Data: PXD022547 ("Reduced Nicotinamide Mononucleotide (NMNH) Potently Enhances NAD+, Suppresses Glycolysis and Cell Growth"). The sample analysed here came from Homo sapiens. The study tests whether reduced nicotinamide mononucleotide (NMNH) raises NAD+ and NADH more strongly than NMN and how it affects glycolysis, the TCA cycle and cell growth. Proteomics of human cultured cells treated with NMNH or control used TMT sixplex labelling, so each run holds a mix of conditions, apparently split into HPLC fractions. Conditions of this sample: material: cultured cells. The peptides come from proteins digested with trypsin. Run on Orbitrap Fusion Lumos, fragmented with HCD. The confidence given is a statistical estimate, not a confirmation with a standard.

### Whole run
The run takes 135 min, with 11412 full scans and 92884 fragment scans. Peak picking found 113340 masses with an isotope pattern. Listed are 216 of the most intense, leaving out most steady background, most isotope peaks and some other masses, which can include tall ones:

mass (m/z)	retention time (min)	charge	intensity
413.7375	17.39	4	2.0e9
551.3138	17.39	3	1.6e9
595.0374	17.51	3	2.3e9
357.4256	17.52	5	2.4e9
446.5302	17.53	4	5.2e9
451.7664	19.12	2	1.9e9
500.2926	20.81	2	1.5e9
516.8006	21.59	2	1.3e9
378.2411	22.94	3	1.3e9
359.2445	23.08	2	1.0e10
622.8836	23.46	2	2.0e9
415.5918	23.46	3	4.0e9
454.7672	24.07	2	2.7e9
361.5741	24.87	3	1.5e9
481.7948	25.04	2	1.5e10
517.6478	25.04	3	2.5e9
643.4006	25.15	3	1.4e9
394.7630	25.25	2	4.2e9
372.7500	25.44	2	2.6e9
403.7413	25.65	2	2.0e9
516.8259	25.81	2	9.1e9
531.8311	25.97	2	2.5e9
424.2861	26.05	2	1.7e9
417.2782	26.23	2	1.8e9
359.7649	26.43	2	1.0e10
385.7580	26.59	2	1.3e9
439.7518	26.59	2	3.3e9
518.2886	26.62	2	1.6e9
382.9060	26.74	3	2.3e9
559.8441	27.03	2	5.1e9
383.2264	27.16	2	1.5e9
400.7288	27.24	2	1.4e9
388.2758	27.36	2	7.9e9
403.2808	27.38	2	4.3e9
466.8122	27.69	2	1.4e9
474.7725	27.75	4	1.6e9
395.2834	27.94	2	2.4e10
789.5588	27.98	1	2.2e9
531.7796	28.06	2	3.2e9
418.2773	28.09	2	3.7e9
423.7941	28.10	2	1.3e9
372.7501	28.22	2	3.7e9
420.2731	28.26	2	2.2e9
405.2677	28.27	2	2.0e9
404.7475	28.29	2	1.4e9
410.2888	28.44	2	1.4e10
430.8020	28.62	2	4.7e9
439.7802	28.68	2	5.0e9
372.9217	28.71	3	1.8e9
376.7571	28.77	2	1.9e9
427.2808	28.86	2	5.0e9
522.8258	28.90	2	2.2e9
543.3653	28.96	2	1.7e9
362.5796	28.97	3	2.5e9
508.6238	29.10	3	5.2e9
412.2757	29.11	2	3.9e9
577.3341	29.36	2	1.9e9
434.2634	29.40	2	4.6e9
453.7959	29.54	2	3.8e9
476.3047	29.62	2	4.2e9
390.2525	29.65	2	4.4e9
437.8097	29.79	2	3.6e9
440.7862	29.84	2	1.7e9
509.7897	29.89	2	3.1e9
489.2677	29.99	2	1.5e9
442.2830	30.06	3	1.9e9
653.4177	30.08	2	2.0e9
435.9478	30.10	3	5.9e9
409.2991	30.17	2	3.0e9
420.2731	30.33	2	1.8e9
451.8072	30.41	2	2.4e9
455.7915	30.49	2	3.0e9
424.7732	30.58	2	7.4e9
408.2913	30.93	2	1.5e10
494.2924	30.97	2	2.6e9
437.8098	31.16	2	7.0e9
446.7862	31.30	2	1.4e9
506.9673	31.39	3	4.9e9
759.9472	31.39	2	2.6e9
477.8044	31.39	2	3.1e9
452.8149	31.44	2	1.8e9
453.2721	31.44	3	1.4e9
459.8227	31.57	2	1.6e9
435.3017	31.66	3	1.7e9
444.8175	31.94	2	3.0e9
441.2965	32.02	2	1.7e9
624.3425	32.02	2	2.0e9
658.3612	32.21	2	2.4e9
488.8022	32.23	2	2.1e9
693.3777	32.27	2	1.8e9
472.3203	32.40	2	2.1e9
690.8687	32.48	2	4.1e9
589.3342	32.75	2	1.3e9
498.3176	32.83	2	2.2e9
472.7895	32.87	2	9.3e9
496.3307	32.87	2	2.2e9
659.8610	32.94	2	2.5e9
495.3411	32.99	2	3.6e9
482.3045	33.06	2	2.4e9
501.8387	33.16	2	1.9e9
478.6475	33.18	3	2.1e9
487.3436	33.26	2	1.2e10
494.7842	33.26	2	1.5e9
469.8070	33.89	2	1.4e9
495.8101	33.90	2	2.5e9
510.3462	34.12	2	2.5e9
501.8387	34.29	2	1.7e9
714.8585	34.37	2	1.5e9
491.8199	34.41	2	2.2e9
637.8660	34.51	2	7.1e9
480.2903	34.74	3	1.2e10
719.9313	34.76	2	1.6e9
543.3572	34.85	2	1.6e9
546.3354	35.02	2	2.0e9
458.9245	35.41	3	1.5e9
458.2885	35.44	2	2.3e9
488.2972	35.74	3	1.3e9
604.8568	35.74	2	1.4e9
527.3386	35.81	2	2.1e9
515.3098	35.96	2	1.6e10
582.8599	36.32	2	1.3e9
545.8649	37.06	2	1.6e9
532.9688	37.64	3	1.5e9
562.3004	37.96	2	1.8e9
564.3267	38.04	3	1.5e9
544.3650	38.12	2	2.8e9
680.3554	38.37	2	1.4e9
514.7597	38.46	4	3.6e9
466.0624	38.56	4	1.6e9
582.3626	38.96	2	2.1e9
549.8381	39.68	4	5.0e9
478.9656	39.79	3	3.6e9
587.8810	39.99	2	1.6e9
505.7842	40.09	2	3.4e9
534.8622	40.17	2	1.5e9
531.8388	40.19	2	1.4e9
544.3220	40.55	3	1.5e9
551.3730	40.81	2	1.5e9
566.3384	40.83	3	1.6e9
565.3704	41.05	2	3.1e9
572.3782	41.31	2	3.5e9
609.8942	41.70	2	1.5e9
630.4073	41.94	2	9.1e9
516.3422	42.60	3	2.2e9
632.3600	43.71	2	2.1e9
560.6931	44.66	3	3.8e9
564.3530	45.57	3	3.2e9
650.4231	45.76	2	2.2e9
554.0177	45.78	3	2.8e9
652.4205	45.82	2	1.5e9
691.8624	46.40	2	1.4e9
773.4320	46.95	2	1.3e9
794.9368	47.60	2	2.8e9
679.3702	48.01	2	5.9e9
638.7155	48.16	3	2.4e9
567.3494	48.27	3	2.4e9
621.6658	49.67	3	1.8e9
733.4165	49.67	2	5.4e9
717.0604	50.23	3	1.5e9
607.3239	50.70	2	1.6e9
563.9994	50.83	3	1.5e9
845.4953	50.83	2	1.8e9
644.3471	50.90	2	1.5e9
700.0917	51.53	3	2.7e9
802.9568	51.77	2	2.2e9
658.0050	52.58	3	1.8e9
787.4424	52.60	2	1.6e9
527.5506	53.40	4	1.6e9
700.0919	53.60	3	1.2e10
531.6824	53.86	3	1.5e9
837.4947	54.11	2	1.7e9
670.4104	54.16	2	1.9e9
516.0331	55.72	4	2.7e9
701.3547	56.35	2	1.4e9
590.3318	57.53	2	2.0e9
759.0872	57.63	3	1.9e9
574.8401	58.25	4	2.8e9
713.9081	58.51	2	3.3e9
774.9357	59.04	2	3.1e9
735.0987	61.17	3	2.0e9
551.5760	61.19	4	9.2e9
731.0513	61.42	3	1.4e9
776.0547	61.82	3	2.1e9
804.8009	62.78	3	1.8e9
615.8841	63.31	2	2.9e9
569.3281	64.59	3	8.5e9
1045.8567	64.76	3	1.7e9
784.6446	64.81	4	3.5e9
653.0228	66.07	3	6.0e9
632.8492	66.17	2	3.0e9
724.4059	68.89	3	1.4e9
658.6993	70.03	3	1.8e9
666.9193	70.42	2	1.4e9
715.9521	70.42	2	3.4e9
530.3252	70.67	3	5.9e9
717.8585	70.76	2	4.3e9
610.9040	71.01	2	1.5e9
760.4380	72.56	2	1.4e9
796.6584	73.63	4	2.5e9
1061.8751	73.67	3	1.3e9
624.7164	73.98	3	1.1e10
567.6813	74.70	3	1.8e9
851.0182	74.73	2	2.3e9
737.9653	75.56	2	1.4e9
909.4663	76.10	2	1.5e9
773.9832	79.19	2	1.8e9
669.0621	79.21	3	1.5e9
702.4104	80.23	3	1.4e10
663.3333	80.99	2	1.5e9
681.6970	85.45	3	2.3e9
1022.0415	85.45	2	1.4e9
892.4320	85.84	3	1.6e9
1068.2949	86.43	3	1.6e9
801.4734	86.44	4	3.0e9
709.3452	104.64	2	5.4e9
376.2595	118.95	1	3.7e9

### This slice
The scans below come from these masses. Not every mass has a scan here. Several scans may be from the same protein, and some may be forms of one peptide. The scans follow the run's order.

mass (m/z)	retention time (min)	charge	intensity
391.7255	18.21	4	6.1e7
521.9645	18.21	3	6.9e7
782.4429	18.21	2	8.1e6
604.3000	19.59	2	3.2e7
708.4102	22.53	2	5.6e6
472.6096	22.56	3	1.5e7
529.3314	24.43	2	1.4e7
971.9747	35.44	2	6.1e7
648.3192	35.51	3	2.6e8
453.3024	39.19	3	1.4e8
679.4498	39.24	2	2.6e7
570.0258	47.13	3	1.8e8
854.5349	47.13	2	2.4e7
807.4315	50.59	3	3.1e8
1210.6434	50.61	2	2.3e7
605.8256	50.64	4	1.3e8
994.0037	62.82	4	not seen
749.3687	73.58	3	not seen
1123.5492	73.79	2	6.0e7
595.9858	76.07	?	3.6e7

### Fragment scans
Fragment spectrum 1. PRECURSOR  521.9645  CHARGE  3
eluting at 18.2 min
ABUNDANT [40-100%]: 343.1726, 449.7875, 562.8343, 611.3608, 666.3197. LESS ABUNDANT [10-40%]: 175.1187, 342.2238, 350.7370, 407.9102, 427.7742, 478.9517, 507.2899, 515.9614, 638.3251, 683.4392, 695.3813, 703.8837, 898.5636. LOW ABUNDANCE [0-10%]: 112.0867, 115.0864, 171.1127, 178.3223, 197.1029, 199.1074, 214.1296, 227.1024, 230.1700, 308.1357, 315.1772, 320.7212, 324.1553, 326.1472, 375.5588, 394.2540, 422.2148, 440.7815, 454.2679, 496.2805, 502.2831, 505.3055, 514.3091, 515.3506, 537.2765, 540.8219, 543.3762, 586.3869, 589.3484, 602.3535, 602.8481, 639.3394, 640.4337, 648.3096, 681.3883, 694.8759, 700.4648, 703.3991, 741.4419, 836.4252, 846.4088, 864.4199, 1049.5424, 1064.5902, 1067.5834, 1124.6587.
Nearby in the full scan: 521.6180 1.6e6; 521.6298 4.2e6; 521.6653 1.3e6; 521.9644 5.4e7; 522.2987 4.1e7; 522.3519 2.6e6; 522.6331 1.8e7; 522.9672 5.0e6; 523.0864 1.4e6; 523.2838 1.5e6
Rank 1: EGRPPEPTPAK[+229.1629]R
Conf.: 0.99
Protein: Serine/arginine repetitive matrix protein 2 (SRRM2, Q9UQ35)
What each peak is: R-NH3 immonium 112.0867, internal PT-CO 171.1127, y1 175.1187, internal PT 199.1074, internal GR 214.1296, internal PE 227.1024, intact tag 230.1700, a3 315.1772, internal PPE 324.1553, b3-NH3 326.1472, y4-NH3²⁺ 342.2238, b3 343.1726, y4²⁺ 350.7370, y9³⁺ 407.9102, b4-H2O 422.2148, y6-H2O²⁺ 440.7815, y6²⁺ 449.7875, y11³⁺ 478.9517, y7-H2O²⁺ 505.3055, y7²⁺ 514.3091, y2-NH3 515.3506, prec-H2O³⁺ 515.9614, b5 537.2765, y8²⁺ 562.8343, y3-NH3 586.3869, y9-H2O²⁺ 602.3535, y9-NH3²⁺ 602.8481, y9²⁺ 611.3608, a6 638.3251, b6-H2O 648.3096, b6 666.3197, y4-NH3 683.4392, b11²⁺ 695.3813, y4 700.4648, a8 836.4252, b8-H2O 846.4088, b8 864.4199, y6 898.5636, y8 1124.6587

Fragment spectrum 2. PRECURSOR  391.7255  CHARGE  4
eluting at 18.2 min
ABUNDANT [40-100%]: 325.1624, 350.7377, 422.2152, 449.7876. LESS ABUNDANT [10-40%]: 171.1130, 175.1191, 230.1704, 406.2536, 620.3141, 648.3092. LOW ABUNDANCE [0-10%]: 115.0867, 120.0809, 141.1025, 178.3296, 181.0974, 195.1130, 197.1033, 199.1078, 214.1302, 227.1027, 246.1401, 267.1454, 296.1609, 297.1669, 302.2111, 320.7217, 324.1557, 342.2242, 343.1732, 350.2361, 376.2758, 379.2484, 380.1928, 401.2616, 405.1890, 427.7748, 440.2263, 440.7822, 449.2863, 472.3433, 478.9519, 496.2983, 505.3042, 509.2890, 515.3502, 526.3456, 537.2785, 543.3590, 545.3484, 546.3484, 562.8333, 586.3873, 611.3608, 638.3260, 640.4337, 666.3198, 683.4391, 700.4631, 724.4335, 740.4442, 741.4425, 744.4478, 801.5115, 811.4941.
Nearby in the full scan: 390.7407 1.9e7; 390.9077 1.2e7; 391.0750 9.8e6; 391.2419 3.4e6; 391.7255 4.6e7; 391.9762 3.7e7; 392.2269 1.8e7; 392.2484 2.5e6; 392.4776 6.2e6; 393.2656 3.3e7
Same neutral mass as scan 1, at another charge and at about the same time. The peaks in common include scan 1's b6, y1, y4, y4²⁺, y6²⁺, y8²⁺, y9²⁺ and y11³⁺.
Rank 1: EGRPPEPTPAK[+229.1629]R
Conf.: 0.99
Protein: Serine/arginine repetitive matrix protein 2 (SRRM2, Q9UQ35)
What each peak is: internal PT-CO 171.1130, y1 175.1191, internal PT-H2O 181.0974, internal PP 195.1130, internal PT 199.1078, internal GR 214.1302, internal PE 227.1027, intact tag 230.1704, internal PTP 296.1609, y3²⁺ 302.2111, internal PPE 324.1557, b3-H2O 325.1624, y4-NH3²⁺ 342.2242, b3 343.1732, y4²⁺ 350.7377, y5²⁺ 401.2616, b4-H2O 422.2152, b4 440.2263, y6-H2O²⁺ 440.7822, y6²⁺ 449.7876, y11³⁺ 478.9519, y7-H2O²⁺ 505.3042, y2-NH3 515.3502, b5 537.2785, y8²⁺ 562.8333, y3-NH3 586.3873, y9²⁺ 611.3608, a6 638.3260, b6-H2O 648.3092, b6 666.3198, y4-NH3 683.4391, y4 700.4631, y5 801.5115

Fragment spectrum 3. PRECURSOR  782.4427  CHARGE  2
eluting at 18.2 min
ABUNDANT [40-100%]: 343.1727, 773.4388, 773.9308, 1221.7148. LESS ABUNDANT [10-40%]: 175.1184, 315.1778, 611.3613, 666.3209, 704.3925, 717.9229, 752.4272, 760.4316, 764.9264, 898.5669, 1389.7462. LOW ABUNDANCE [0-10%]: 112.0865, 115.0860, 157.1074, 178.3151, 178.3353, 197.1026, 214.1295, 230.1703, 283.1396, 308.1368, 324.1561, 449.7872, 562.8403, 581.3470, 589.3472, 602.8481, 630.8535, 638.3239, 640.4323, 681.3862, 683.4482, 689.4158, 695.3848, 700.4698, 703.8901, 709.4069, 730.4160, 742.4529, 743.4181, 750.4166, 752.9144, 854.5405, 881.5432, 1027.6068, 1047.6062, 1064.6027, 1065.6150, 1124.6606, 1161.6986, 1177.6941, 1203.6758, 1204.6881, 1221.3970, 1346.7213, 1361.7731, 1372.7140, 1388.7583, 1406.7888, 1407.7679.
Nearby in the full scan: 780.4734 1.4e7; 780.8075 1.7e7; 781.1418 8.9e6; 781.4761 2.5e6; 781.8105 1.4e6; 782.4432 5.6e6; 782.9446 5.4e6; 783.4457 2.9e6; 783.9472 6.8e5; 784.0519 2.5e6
Same neutral mass as scan 1, at another charge and at about the same time. Shared peaks include scan 1's b11²⁺, y1, y4, y6, y6²⁺, y8, y8²⁺ and y9²⁺.
Rank 1: EGRPPEPTPAK[+229.1629]R
Conf.: 0.99
Protein: Serine/arginine repetitive matrix protein 2 (SRRM2, Q9UQ35)
What each peak is: R-NH3 immonium 112.0865, y1-H2O 157.1074, y1 175.1184, internal GR 214.1295, intact tag 230.1703, a3 315.1778, internal PPE 324.1561, b3 343.1727, y6²⁺ 449.7872, y8²⁺ 562.8403, y9-NH3²⁺ 602.8481, y9²⁺ 611.3613, a6 638.3239, b6 666.3209, y4-NH3 683.4482, y10²⁺ 689.4158, b11²⁺ 695.3848, y4 700.4698, y11-NH3²⁺ 709.4069, y11²⁺ 717.9229, prec-H2O²⁺ 773.4388, prec-NH3²⁺ 773.9308, y6-NH3 881.5432, y6 898.5669, y7 1027.6068, y8 1124.6606, y9-NH3 1204.6881, y9 1221.7148

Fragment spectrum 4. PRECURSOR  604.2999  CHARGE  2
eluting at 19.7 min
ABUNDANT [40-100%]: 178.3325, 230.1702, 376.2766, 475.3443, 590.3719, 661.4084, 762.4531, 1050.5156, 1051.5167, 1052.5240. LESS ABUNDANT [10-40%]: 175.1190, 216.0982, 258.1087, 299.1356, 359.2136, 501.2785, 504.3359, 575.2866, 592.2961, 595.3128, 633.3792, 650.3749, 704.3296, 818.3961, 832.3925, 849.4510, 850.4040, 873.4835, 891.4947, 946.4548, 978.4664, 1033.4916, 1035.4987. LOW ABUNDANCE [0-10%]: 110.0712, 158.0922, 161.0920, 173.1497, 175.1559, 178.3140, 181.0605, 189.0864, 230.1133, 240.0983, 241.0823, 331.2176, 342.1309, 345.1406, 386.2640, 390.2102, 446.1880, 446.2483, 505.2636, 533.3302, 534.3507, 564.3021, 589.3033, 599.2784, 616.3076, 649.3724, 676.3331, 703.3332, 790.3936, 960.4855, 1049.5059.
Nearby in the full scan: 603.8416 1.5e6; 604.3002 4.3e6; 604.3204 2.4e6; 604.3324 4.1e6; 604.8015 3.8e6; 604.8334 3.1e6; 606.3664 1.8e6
Rank 1: [+229.1629]-SGMSPEQSR
Conf.: 0.90
Protein: Serine/arginine repetitive matrix protein 2 (SRRM2, Q9UQ35)
What each peak is: y1-NH3 158.0922, y1 175.1190, intact tag 230.1702, y3 390.2102, b3 505.2636, a4 564.3021, b4 592.2961, y5-NH3 599.2784, y5 616.3076, y6 703.3332, a6 790.3936, b6 818.3961, b7 946.4548, b8 1033.4916

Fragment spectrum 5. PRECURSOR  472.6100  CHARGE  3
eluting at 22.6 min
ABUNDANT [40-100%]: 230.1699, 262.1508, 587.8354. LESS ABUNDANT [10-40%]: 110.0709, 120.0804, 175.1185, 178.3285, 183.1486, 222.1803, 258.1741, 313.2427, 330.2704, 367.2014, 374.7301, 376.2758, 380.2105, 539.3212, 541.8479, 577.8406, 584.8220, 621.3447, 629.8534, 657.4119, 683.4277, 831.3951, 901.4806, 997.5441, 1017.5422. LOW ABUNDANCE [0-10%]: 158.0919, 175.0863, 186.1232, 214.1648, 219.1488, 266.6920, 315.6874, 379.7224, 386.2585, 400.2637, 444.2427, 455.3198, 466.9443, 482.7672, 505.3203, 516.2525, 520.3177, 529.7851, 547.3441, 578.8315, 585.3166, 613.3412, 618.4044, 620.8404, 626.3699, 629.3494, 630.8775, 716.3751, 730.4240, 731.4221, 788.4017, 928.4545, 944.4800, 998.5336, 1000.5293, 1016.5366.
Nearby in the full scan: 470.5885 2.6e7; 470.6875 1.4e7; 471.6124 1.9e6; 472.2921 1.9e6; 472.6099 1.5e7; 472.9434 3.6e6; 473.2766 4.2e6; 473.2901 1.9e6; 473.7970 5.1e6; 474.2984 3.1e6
Rank 1: K[+229.1629]PIDSLRDSR
Conf.: 0.85
Alternatives: [+229.1629]-KPIDSLRDSR 0.05
Localization is not certain.
Protein: Serine/arginine repetitive matrix protein 2 (SRRM2, Q9UQ35)
What each peak is (best match): y1-NH3 158.0919, y1 175.1185, intact tag 230.1699, y2 262.1508, a1 330.2704, y6²⁺ 367.2014, b2 455.3198, y4-NH3 516.2525, y9²⁺ 529.7851, b8²⁺ 577.8406, b4 683.4277, y6-NH3 716.3751, y7-NH3 831.3951, y8-NH3 944.4800

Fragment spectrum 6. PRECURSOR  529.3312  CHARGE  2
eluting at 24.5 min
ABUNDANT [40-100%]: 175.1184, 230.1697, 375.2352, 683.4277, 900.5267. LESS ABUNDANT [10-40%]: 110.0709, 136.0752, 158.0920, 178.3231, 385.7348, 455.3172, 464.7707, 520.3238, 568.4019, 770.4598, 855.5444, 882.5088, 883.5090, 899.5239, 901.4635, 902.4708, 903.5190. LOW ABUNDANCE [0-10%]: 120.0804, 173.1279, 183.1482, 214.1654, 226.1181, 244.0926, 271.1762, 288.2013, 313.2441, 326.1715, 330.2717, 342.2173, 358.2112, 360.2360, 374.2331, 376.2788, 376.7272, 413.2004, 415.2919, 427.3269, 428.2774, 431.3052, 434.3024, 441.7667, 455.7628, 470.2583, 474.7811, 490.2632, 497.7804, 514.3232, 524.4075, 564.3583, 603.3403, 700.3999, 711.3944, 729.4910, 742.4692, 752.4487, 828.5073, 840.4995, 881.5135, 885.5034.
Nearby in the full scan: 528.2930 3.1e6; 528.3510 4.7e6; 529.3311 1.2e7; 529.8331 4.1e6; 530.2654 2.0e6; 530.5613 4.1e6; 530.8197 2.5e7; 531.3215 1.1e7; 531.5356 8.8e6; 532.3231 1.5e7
Compared with scan 5, this peptide measures about 358.16 Da lighter. Shared peaks include scan 5's b2, b4 and y1.
Rank 1: K[+229.1629]PIDSLR
Conf.: 0.80
Alternatives: [+229.1629]-KPIDSLR 0.10; other 0.10
Localization is not certain.
Protein: Serine/arginine repetitive matrix protein 2 (SRRM2, Q9UQ35)
What each peak is (best match): y1-NH3 158.0920, y1 175.1184, intact tag 230.1697, y2-NH3 271.1762, y2 288.2013, internal PID 326.1715, a1 330.2717, b4²⁺ 342.2173, y3-NH3 358.2112, y3 375.2352, b5-H2O²⁺ 376.7272, b5²⁺ 385.7348, internal PIDS 413.2004, a2 427.3269, b2 455.3172, y4 490.2632, prec-H2O²⁺ 520.3238, b3 568.4019, y5 603.3403, b4 683.4277, y6 700.3999, a5 742.4692, b5-H2O 752.4487, b5 770.4598

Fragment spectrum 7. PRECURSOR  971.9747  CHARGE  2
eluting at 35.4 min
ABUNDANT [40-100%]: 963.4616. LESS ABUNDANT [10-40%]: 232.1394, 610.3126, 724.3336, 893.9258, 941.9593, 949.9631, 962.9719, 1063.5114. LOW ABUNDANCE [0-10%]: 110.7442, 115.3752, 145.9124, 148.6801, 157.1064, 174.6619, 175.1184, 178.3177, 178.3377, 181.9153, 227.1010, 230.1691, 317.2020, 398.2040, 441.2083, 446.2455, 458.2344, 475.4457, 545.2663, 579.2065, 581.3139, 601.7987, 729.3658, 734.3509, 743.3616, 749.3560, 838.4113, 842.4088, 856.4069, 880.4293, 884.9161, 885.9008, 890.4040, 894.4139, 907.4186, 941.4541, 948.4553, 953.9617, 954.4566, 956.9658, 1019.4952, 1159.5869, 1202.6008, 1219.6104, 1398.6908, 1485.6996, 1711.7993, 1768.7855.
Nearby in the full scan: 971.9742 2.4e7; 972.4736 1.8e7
Rank 1: [+229.1629]-SEYDRGVNTFSPEGR
Conf.: 0.99
Protein: Proteasome subunit alpha type-5 (PSMA5, P28066)
What each peak is: y1-H2O 157.1064, y1 175.1184, internal PE 227.1010, intact tag 230.1691, y2 232.1394, b1 317.2020, y4-NH3 441.2083, b2 446.2455, y4 458.2344, y5 545.2663, a3 581.3139, y11-NH3²⁺ 601.7987, y11²⁺ 610.3126, b4 724.3336, b11-H2O²⁺ 734.3509, b11²⁺ 743.3616, y13²⁺ 749.3560, b13²⁺ 856.4069, b5 880.4293, b14²⁺ 884.9161, y8-NH3 890.4040, y8 907.4186, prec-H2O²⁺ 962.9719, prec-NH3²⁺ 963.4616, b7-NH3 1019.4952, y10 1063.5114, y11-NH3 1202.6008, y11 1219.6104, b10 1398.6908, b11 1485.6996, b13 1711.7993

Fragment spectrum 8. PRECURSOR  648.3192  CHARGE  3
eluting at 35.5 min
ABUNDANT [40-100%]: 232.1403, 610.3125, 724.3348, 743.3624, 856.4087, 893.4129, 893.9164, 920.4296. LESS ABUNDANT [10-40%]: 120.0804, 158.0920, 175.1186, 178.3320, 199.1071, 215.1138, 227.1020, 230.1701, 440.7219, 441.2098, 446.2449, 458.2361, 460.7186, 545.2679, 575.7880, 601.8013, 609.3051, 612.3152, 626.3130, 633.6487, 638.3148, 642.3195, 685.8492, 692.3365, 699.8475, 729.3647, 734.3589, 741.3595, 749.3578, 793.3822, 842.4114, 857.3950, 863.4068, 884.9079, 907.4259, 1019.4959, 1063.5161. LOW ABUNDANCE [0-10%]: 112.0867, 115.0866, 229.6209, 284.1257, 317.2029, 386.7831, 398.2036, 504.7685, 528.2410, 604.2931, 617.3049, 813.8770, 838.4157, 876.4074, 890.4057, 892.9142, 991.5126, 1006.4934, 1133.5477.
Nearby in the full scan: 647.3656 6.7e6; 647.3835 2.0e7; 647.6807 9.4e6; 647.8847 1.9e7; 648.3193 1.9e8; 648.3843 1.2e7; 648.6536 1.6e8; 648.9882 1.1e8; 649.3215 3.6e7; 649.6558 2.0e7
The same neutral mass as scan 7, in a different charge state and at about the same time. Shared peaks include that scan's y1, y2, y4, y5, y8, y10, y11²⁺ and y13²⁺.
Rank 1: [+229.1629]-SEYDRGVNTFSPEGR
Conf.: 0.99
Protein: Proteasome subunit alpha type-5 (PSMA5, P28066)
What each peak is: R-NH3 immonium 112.0867, F immonium 120.0804, y1-NH3 158.0920, y1 175.1186, internal PE-CO 199.1071, y2-NH3 215.1138, internal PE 227.1020, y4²⁺ 229.6209, intact tag 230.1701, y2 232.1403, internal PEG 284.1257, b1 317.2029, b5²⁺ 440.7219, y4-NH3 441.2098, b2 446.2449, y4 458.2361, b6-NH3²⁺ 460.7186, y5-NH3 528.2410, y5 545.2679, b8²⁺ 575.7880, y11-NH3²⁺ 601.8013, b3 609.3051, y11²⁺ 610.3125, b9-H2O²⁺ 617.3049, b9²⁺ 626.3130, prec-H2O³⁺ 642.3195, y6 692.3365, b10²⁺ 699.8475, b4 724.3348, b11-H2O²⁺ 734.3589, b11²⁺ 743.3624, y13²⁺ 749.3578, y7 793.3822, y14²⁺ 813.8770, b13²⁺ 856.4087, b5-NH3 863.4068, b14-NH3²⁺ 876.4074, y8-NH3 890.4057, y8 907.4259, b6-NH3 920.4296, y9 1006.4934, b7-NH3 1019.4959, y10 1063.5161, b8-NH3 1133.5477

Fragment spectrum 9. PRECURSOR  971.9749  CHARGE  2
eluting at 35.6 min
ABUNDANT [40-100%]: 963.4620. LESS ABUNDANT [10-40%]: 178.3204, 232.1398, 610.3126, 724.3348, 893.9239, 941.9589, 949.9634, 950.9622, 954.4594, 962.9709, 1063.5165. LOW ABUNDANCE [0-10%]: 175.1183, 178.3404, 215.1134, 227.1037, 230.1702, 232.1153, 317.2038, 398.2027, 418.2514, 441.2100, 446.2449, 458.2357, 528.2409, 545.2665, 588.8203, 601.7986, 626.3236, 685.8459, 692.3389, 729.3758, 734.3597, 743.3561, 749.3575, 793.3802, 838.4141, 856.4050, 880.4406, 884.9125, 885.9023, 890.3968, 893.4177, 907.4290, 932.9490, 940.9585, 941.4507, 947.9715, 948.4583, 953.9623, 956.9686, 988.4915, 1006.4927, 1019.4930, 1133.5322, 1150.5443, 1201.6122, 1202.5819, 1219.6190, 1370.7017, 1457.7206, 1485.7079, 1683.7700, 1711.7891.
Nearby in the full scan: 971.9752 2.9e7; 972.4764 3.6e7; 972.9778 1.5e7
Same precursor as scan 7 and at about the same time. The peaks in common include that scan's y2, y4, y5, y8, y10, y11, y11²⁺ and y13²⁺.
Rank 1: [+229.1629]-SEYDRGVNTFSPEGR
Conf.: 0.99
Protein: Proteasome subunit alpha type-5 (PSMA5, P28066)
What each peak is: y1 175.1183, y2-NH3 215.1134, internal PE 227.1037, intact tag 230.1702, y2 232.1398, b1 317.2038, a2 418.2514, y4-NH3 441.2100, b2 446.2449, y4 458.2357, y5-NH3 528.2409, y5 545.2665, y11-NH3²⁺ 601.7986, y11²⁺ 610.3126, b9²⁺ 626.3236, y6 692.3389, b4 724.3348, b11-H2O²⁺ 734.3597, b11²⁺ 743.3561, y13²⁺ 749.3575, y7 793.3802, b13²⁺ 856.4050, b5 880.4406, b14²⁺ 884.9125, y8-NH3 890.3968, y8 907.4290, prec-H2O²⁺ 962.9709, prec-NH3²⁺ 963.4620, y9-H2O 988.4915, y9 1006.4927, b7-NH3 1019.4930, y10 1063.5165, b8-NH3 1133.5322, y11-H2O 1201.6122, y11-NH3 1202.5819, y11 1219.6190, a11 1457.7206, b11 1485.7079, b13 1711.7891

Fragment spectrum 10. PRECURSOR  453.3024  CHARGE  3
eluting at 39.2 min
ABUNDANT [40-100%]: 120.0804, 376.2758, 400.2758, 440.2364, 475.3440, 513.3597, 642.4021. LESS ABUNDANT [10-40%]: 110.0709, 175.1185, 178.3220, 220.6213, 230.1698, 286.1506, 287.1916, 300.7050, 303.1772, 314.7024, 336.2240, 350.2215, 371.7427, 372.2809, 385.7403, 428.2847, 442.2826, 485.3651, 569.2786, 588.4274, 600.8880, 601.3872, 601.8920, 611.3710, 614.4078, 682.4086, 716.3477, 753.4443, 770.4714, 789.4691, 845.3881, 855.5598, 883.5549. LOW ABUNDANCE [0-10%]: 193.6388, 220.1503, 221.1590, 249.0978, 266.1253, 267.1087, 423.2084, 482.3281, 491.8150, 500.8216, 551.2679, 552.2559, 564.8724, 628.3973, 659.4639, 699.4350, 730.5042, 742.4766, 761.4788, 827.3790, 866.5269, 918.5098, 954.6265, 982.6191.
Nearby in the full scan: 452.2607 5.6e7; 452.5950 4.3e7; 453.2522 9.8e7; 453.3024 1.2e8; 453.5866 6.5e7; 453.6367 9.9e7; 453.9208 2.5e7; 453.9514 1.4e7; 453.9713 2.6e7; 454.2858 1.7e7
Rank 1: [+229.1629]-RLEAALVK[+229.1629]
Conf.: 0.99
Protein: Serine/arginine repetitive matrix protein 2 (SRRM2, Q9UQ35)
What each peak is: b1²⁺ 193.6388, intact tag 230.1698, b3²⁺ 314.7024, b4²⁺ 350.2215, y1 376.2758, b5²⁺ 385.7403, b6²⁺ 442.2826, y2 475.3440, b2-NH3 482.3281, b7²⁺ 491.8150, y3 588.4274, b3-NH3 611.3710, b3 628.3973, y4 659.4639, b4-NH3 682.4086, b4 699.4350, y5 730.5042, a5 742.4766, b5-NH3 753.4443, b5 770.4714, a6 855.5598, b6-NH3 866.5269, b6 883.5549, y7-H2O 954.6265, b7 982.6191

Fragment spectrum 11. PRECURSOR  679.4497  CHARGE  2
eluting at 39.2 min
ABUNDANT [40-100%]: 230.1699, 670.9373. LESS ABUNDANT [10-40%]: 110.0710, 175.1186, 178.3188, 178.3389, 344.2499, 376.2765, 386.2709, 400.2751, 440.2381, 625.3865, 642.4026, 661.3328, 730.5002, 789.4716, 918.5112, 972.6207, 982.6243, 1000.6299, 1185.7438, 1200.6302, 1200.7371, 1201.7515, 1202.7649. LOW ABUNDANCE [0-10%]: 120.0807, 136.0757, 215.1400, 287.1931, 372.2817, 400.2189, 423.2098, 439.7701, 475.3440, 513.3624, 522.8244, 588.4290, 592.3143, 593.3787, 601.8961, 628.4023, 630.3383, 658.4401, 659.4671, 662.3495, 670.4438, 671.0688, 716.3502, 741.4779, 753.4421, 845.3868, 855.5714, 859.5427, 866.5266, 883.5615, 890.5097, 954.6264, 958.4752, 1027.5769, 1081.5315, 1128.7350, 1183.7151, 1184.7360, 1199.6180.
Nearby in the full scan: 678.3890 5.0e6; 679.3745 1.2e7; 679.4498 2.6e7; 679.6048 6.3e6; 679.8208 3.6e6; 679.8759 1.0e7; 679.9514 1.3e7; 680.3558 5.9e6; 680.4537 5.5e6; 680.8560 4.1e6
The same neutral mass as scan 10, at another charge and at about the same time. Recurring here: that scan's b3, b6, b7, y1, y2, y3, y4 and y5.
Rank 1: [+229.1629]-RLEAALVK[+229.1629]
Conf.: 0.99
Protein: Serine/arginine repetitive matrix protein 2 (SRRM2, Q9UQ35)
What each peak is: intact tag 230.1699, y1 376.2765, b1 386.2709, y2 475.3440, y3 588.4290, b3 628.4023, y4 659.4671, prec-H2O²⁺ 670.4438, prec-NH3²⁺ 670.9373, y5 730.5002, b5-NH3 753.4421, y6 859.5427, b6-NH3 866.5266, b6 883.5615, y7-H2O 954.6264, y7 972.6207, b7 982.6243

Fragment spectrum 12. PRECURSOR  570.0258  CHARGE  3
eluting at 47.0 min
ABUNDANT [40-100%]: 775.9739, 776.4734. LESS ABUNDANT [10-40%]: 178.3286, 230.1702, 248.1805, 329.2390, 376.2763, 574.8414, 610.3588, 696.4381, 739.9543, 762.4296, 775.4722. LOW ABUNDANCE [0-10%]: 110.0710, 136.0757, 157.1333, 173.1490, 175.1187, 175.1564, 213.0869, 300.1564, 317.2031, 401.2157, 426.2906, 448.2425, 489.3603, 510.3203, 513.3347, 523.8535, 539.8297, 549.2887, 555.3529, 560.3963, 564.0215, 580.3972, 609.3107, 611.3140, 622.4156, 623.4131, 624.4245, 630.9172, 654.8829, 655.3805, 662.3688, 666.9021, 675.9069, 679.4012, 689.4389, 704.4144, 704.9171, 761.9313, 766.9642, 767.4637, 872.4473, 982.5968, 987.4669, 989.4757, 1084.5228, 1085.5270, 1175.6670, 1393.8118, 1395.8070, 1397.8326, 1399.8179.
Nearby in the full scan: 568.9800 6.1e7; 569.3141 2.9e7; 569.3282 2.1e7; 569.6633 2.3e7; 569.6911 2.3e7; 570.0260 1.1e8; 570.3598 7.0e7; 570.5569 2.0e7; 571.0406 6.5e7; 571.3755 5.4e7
Rank 1: [+229.1629]-SMTLK[+229.1629]EAIK[+229.1629]
Conf.: 0.99
Protein: Proteasome subunit alpha type-5 (PSMA5, P28066)
What each peak is: intact tag 230.1702, b1 317.2031, y1 376.2763, b2 448.2425, y2 489.3603, b5²⁺ 510.3203, y5²⁺ 523.8535, b3 549.2887, y3 560.3963, prec-H2O³⁺ 564.0215, b6²⁺ 574.8414, y6²⁺ 580.3972, b7²⁺ 610.3588, y7²⁺ 630.9172, b4 662.3688, b8²⁺ 666.9021, y4 689.4389, y8²⁺ 696.4381

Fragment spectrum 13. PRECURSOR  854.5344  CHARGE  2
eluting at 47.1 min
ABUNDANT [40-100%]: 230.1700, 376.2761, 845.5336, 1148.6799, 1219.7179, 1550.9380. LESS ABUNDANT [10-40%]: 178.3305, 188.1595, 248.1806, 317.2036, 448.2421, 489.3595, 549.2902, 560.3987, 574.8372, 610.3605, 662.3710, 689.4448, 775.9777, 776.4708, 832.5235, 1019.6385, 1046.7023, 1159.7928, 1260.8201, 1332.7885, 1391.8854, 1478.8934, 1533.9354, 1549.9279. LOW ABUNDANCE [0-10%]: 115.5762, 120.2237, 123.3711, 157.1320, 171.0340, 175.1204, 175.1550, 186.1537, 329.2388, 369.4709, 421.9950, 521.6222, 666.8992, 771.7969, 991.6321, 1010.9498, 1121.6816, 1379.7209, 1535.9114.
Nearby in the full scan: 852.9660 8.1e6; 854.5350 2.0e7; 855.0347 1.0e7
Same neutral mass as scan 12, in a different charge state and at about the same time. The peaks in common include scan 12's b4, b6²⁺, b7²⁺, b8²⁺, y1, y2, y3 and y4.
Rank 1: [+229.1629]-SMTLK[+229.1629]EAIK[+229.1629]
Conf.: 0.99
Protein: Proteasome subunit alpha type-5 (PSMA5, P28066)
What each peak is: intact tag 230.1700, b1 317.2036, y1 376.2761, b2 448.2421, y2 489.3595, b3 549.2902, y3 560.3987, b6²⁺ 574.8372, b7²⁺ 610.3605, b4 662.3710, b8²⁺ 666.8992, y4 689.4448, prec-H2O²⁺ 845.5336, a5 991.6321, b5 1019.6385, y5 1046.7023, b6 1148.6799, y6 1159.7928, b7 1219.7179, y7 1260.8201, b8 1332.7885, y8 1391.8854

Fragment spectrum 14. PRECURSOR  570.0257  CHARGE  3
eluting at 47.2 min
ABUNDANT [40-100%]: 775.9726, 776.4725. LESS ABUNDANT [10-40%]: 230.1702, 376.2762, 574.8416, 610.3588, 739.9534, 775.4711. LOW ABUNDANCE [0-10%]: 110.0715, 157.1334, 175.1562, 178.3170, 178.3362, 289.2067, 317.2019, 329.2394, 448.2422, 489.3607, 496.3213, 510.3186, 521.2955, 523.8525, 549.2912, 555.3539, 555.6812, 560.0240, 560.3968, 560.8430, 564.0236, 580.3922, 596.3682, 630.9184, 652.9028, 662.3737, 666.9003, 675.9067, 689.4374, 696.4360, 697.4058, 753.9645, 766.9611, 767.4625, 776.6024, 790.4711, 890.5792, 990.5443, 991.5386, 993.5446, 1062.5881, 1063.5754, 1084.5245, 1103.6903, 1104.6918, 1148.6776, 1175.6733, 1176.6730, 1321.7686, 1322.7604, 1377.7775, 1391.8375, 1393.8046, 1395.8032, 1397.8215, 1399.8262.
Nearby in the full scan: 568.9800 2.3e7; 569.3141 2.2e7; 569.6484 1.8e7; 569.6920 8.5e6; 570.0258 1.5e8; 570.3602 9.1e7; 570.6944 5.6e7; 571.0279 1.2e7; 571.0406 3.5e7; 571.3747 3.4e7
Same precursor as scan 12 and at about the same time. Shared peaks include that scan's y1, y2, y3, y4, y5²⁺, y6²⁺, y7²⁺ and y8²⁺.
Rank 1: [+229.1629]-SMTLK[+229.1629]EAIK[+229.1629]
Conf.: 0.99
Protein: Proteasome subunit alpha type-5 (PSMA5, P28066)
What each peak is: intact tag 230.1702, a1 289.2067, b1 317.2019, y1 376.2762, b2 448.2422, y2 489.3607, b5²⁺ 510.3186, a3 521.2955, y5²⁺ 523.8525, b3 549.2912, y3 560.3968, prec-H2O³⁺ 564.0236, b6²⁺ 574.8416, y6²⁺ 580.3922, b7²⁺ 610.3588, y7²⁺ 630.9184, b4 662.3737, b8²⁺ 666.9003, y4 689.4374, y8²⁺ 696.4360, b6 1148.6776

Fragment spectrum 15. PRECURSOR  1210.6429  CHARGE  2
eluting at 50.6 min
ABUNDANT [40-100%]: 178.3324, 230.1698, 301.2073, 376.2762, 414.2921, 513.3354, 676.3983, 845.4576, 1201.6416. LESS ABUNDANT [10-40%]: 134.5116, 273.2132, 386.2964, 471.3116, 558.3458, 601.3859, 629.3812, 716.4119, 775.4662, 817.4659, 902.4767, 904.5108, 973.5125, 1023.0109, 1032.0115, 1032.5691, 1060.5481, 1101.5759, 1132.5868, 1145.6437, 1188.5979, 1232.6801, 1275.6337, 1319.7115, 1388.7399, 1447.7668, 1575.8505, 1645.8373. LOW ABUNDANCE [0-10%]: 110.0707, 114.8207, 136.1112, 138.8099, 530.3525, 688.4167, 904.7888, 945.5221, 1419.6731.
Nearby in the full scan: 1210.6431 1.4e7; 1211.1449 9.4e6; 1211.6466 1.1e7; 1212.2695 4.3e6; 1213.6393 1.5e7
Rank 1: [+229.1629]-AIGSASEGAQSSLQEVYHK[+229.1629]
Conf.: 0.99
Protein: Proteasome subunit alpha type-5 (PSMA5, P28066)
What each peak is: H immonium 110.0707, intact tag 230.1698, a1 273.2132, b1 301.2073, y1 376.2762, a2 386.2964, b2 414.2921, b3 471.3116, y2 513.3354, a4 530.3525, b4 558.3458, a5 601.3859, b5 629.3812, y3 676.3983, a6 688.4167, b6 716.4119, y4 775.4662, a7 817.4659, b7 845.4576, b8 902.4767, y5 904.5108, a9 945.5221, b9 973.5125, b18²⁺ 1023.0109, y6 1032.5691, y18²⁺ 1060.5481, b10 1101.5759, y7 1145.6437, b11 1188.5979, prec-H2O²⁺ 1201.6416, y8 1232.6801, b12 1275.6337, y9 1319.7115, y10 1447.7668, y12 1575.8505, b15 1645.8373

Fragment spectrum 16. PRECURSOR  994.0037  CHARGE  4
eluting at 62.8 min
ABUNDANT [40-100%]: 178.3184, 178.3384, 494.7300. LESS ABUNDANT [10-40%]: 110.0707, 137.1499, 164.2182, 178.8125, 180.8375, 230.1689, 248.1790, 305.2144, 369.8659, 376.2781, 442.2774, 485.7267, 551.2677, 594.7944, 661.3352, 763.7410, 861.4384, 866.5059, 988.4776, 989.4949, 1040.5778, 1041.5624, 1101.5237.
Rank 1: [+229.1629]-SSGHSSSELSPDAVEK[+229.1629]AGMSSNQSISSPVLDAVPR at M+1
Conf.: 0.40
Alternatives: [+229.1629]-SSGHSSSELSPDAVEK[+229.1629]AGMSSN[+0.9840]QSISSPVLDAVPR 0.15; other 0.45
The 1 Da shift has two readings: isotope or deamidation.
Protein: Serine/arginine repetitive matrix protein 2 (SRRM2, Q9UQ35), if the peptide is right
What each peak is (best match): H immonium 110.0707, intact tag 230.1689, y4 442.2774, b8-H2O²⁺ 485.7267, b8²⁺ 494.7300, b9²⁺ 551.2677, b10²⁺ 594.7944, y8 866.5059, prec-NH3⁴⁺ 989.4949, y10 1040.5778, b9 1101.5237

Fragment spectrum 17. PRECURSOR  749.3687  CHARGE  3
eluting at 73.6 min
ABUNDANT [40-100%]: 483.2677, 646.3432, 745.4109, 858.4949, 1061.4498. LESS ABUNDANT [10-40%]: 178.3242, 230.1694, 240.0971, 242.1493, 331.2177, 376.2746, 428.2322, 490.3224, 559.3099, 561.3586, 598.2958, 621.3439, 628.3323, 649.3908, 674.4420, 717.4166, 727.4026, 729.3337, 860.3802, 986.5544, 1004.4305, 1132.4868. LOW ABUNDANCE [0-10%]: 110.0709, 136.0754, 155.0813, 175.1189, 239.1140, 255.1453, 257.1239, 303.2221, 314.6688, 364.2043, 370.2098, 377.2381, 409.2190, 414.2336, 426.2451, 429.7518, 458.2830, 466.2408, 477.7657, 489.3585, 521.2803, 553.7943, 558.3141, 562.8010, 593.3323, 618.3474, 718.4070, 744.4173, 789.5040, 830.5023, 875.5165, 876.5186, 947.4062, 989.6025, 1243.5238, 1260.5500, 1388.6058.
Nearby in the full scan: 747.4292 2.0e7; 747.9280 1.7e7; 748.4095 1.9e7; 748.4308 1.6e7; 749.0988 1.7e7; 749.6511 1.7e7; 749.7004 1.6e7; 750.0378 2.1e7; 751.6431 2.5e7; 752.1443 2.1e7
Rank 1: [+229.1629]-TPMSVLQQAGGSMMDGPGPR
Conf.: 0.99
Protein: Serine/arginine repetitive matrix protein 2 (SRRM2, Q9UQ35)
What each peak is: internal GP 155.0813, y1 175.1189, intact tag 230.1694, internal LQ 242.1493, y2-NH3 255.1453, internal QQ 257.1239, a1 303.2221, b1 331.2177, internal LQQ 370.2098, y4-NH3 409.2190, y4 426.2451, y5-NH3 466.2408, y5 483.2677, b3 559.3099, y6 598.2958, a4 618.3474, b4-H2O 628.3323, b4 646.3432, a5 717.4166, b5-H2O 727.4026, y7 729.3337, b5 745.4109, a6 830.5023, b6 858.4949, y8 860.3802, y9 947.4062, b7 986.5544, y10 1004.4305, y11 1061.4498, y12 1132.4868, y13-NH3 1243.5238, y13 1260.5500, y14 1388.6058

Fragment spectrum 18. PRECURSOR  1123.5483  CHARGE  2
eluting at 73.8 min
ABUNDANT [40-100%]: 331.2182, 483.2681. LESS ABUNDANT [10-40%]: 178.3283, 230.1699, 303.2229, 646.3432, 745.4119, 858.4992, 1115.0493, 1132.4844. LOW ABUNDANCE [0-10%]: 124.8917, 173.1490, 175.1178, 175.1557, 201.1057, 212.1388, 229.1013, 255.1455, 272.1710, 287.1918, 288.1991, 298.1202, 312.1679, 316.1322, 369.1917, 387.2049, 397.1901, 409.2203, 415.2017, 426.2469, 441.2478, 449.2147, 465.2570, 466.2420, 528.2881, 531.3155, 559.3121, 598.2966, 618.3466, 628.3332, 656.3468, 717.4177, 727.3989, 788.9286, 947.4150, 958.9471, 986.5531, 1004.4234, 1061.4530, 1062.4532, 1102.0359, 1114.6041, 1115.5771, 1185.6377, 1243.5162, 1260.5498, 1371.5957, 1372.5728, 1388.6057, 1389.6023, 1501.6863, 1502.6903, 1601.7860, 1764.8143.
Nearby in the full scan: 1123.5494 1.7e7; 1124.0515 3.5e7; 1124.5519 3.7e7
The same neutral mass as scan 17, in a different charge state and at about the same time. The peaks in common include scan 17's y5, y6, y9, y10, y11, y12, y13 and y14.
Rank 1: [+229.1629]-TPMSVLQQAGGSMMDGPGPR
Conf.: 0.99
Protein: Serine/arginine repetitive matrix protein 2 (SRRM2, Q9UQ35)
What each peak is: y1 175.1178, internal PM-CO 201.1057, internal PM 229.1013, intact tag 230.1699, y2-NH3 255.1455, y2 272.1710, internal PMS-H2O 298.1202, a1 303.2229, y3-NH3 312.1679, internal PMS 316.1322, b1 331.2182, y4-NH3 409.2203, internal PMSV 415.2017, y4 426.2469, internal LQQA 441.2478, y5-NH3 466.2420, y5 483.2681, internal PMSVL 528.2881, a3 531.3155, b3 559.3121, y6 598.2966, a4 618.3466, b4-H2O 628.3332, b4 646.3432, internal PMSVLQ 656.3468, a5 717.4177, b5-H2O 727.3989, b5 745.4119, b6 858.4992, y9 947.4150, b7 986.5531, y10 1004.4234, y11 1061.4530, y11 M+1 1062.4532, b8 1114.6041, prec-NH3²⁺ 1115.0493, y12 1132.4844, b9 1185.6377, y13-NH3 1243.5162, y13 1260.5498, y14-NH3 1371.5957, y14 1388.6057, y14 M+1 1389.6023, y15 1501.6863, y15 M+1 1502.6903

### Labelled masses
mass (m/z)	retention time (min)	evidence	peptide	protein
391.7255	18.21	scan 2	EGRPPEPTPAK[+229.1629]R	SRRM2
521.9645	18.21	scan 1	EGRPPEPTPAK[+229.1629]R	SRRM2
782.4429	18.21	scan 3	EGRPPEPTPAK[+229.1629]R	SRRM2
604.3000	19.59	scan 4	[+229.1629]-SGMSPEQSR	SRRM2
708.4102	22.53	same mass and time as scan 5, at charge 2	K[+229.1629]PIDSLRDSR (site uncertain)	SRRM2
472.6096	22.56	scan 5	K[+229.1629]PIDSLRDSR (site uncertain)	SRRM2
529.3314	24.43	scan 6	K[+229.1629]PIDSLR (site uncertain)	SRRM2
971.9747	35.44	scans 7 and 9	[+229.1629]-SEYDRGVNTFSPEGR	PSMA5
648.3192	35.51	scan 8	[+229.1629]-SEYDRGVNTFSPEGR	PSMA5
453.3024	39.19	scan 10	[+229.1629]-RLEAALVK[+229.1629]	SRRM2
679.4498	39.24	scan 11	[+229.1629]-RLEAALVK[+229.1629]	SRRM2
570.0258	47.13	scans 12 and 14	[+229.1629]-SMTLK[+229.1629]EAIK[+229.1629]	PSMA5
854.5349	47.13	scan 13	[+229.1629]-SMTLK[+229.1629]EAIK[+229.1629]	PSMA5
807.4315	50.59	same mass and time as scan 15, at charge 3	[+229.1629]-AIGSASEGAQSSLQEVYHK[+229.1629]	PSMA5
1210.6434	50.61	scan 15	[+229.1629]-AIGSASEGAQSSLQEVYHK[+229.1629]	PSMA5
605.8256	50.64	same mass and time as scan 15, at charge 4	[+229.1629]-AIGSASEGAQSSLQEVYHK[+229.1629]	PSMA5
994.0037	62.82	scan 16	[+229.1629]-SSGHSSSELSPDAVEK[+229.1629]AGMSSNQSISSPVLDAVPR at M+1 (only a guess)	SRRM2, if the peptide is right
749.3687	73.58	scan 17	[+229.1629]-TPMSVLQQAGGSMMDGPGPR	SRRM2
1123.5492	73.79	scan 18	[+229.1629]-TPMSVLQQAGGSMMDGPGPR	SRRM2
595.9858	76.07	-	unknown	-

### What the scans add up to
- Scans 1, 2, 3, 4, 5, 6, 10, 11, 17 and 18: 6 peptides of Serine/arginine repetitive matrix protein 2 (SRRM2, Q9UQ35). These scans cover residues 44-51, 1129-1137, 2144-2163, 2592-2603 and 2680-2689 of its 2752 residues. Scan 16 may belong here too.
- Scans 7, 8, 9, 12, 13, 14 and 15: 3 peptides of Proteasome subunit alpha type-5 (PSMA5, P28066). These scans cover residues 6-20 and 169-196 of its 241 residues.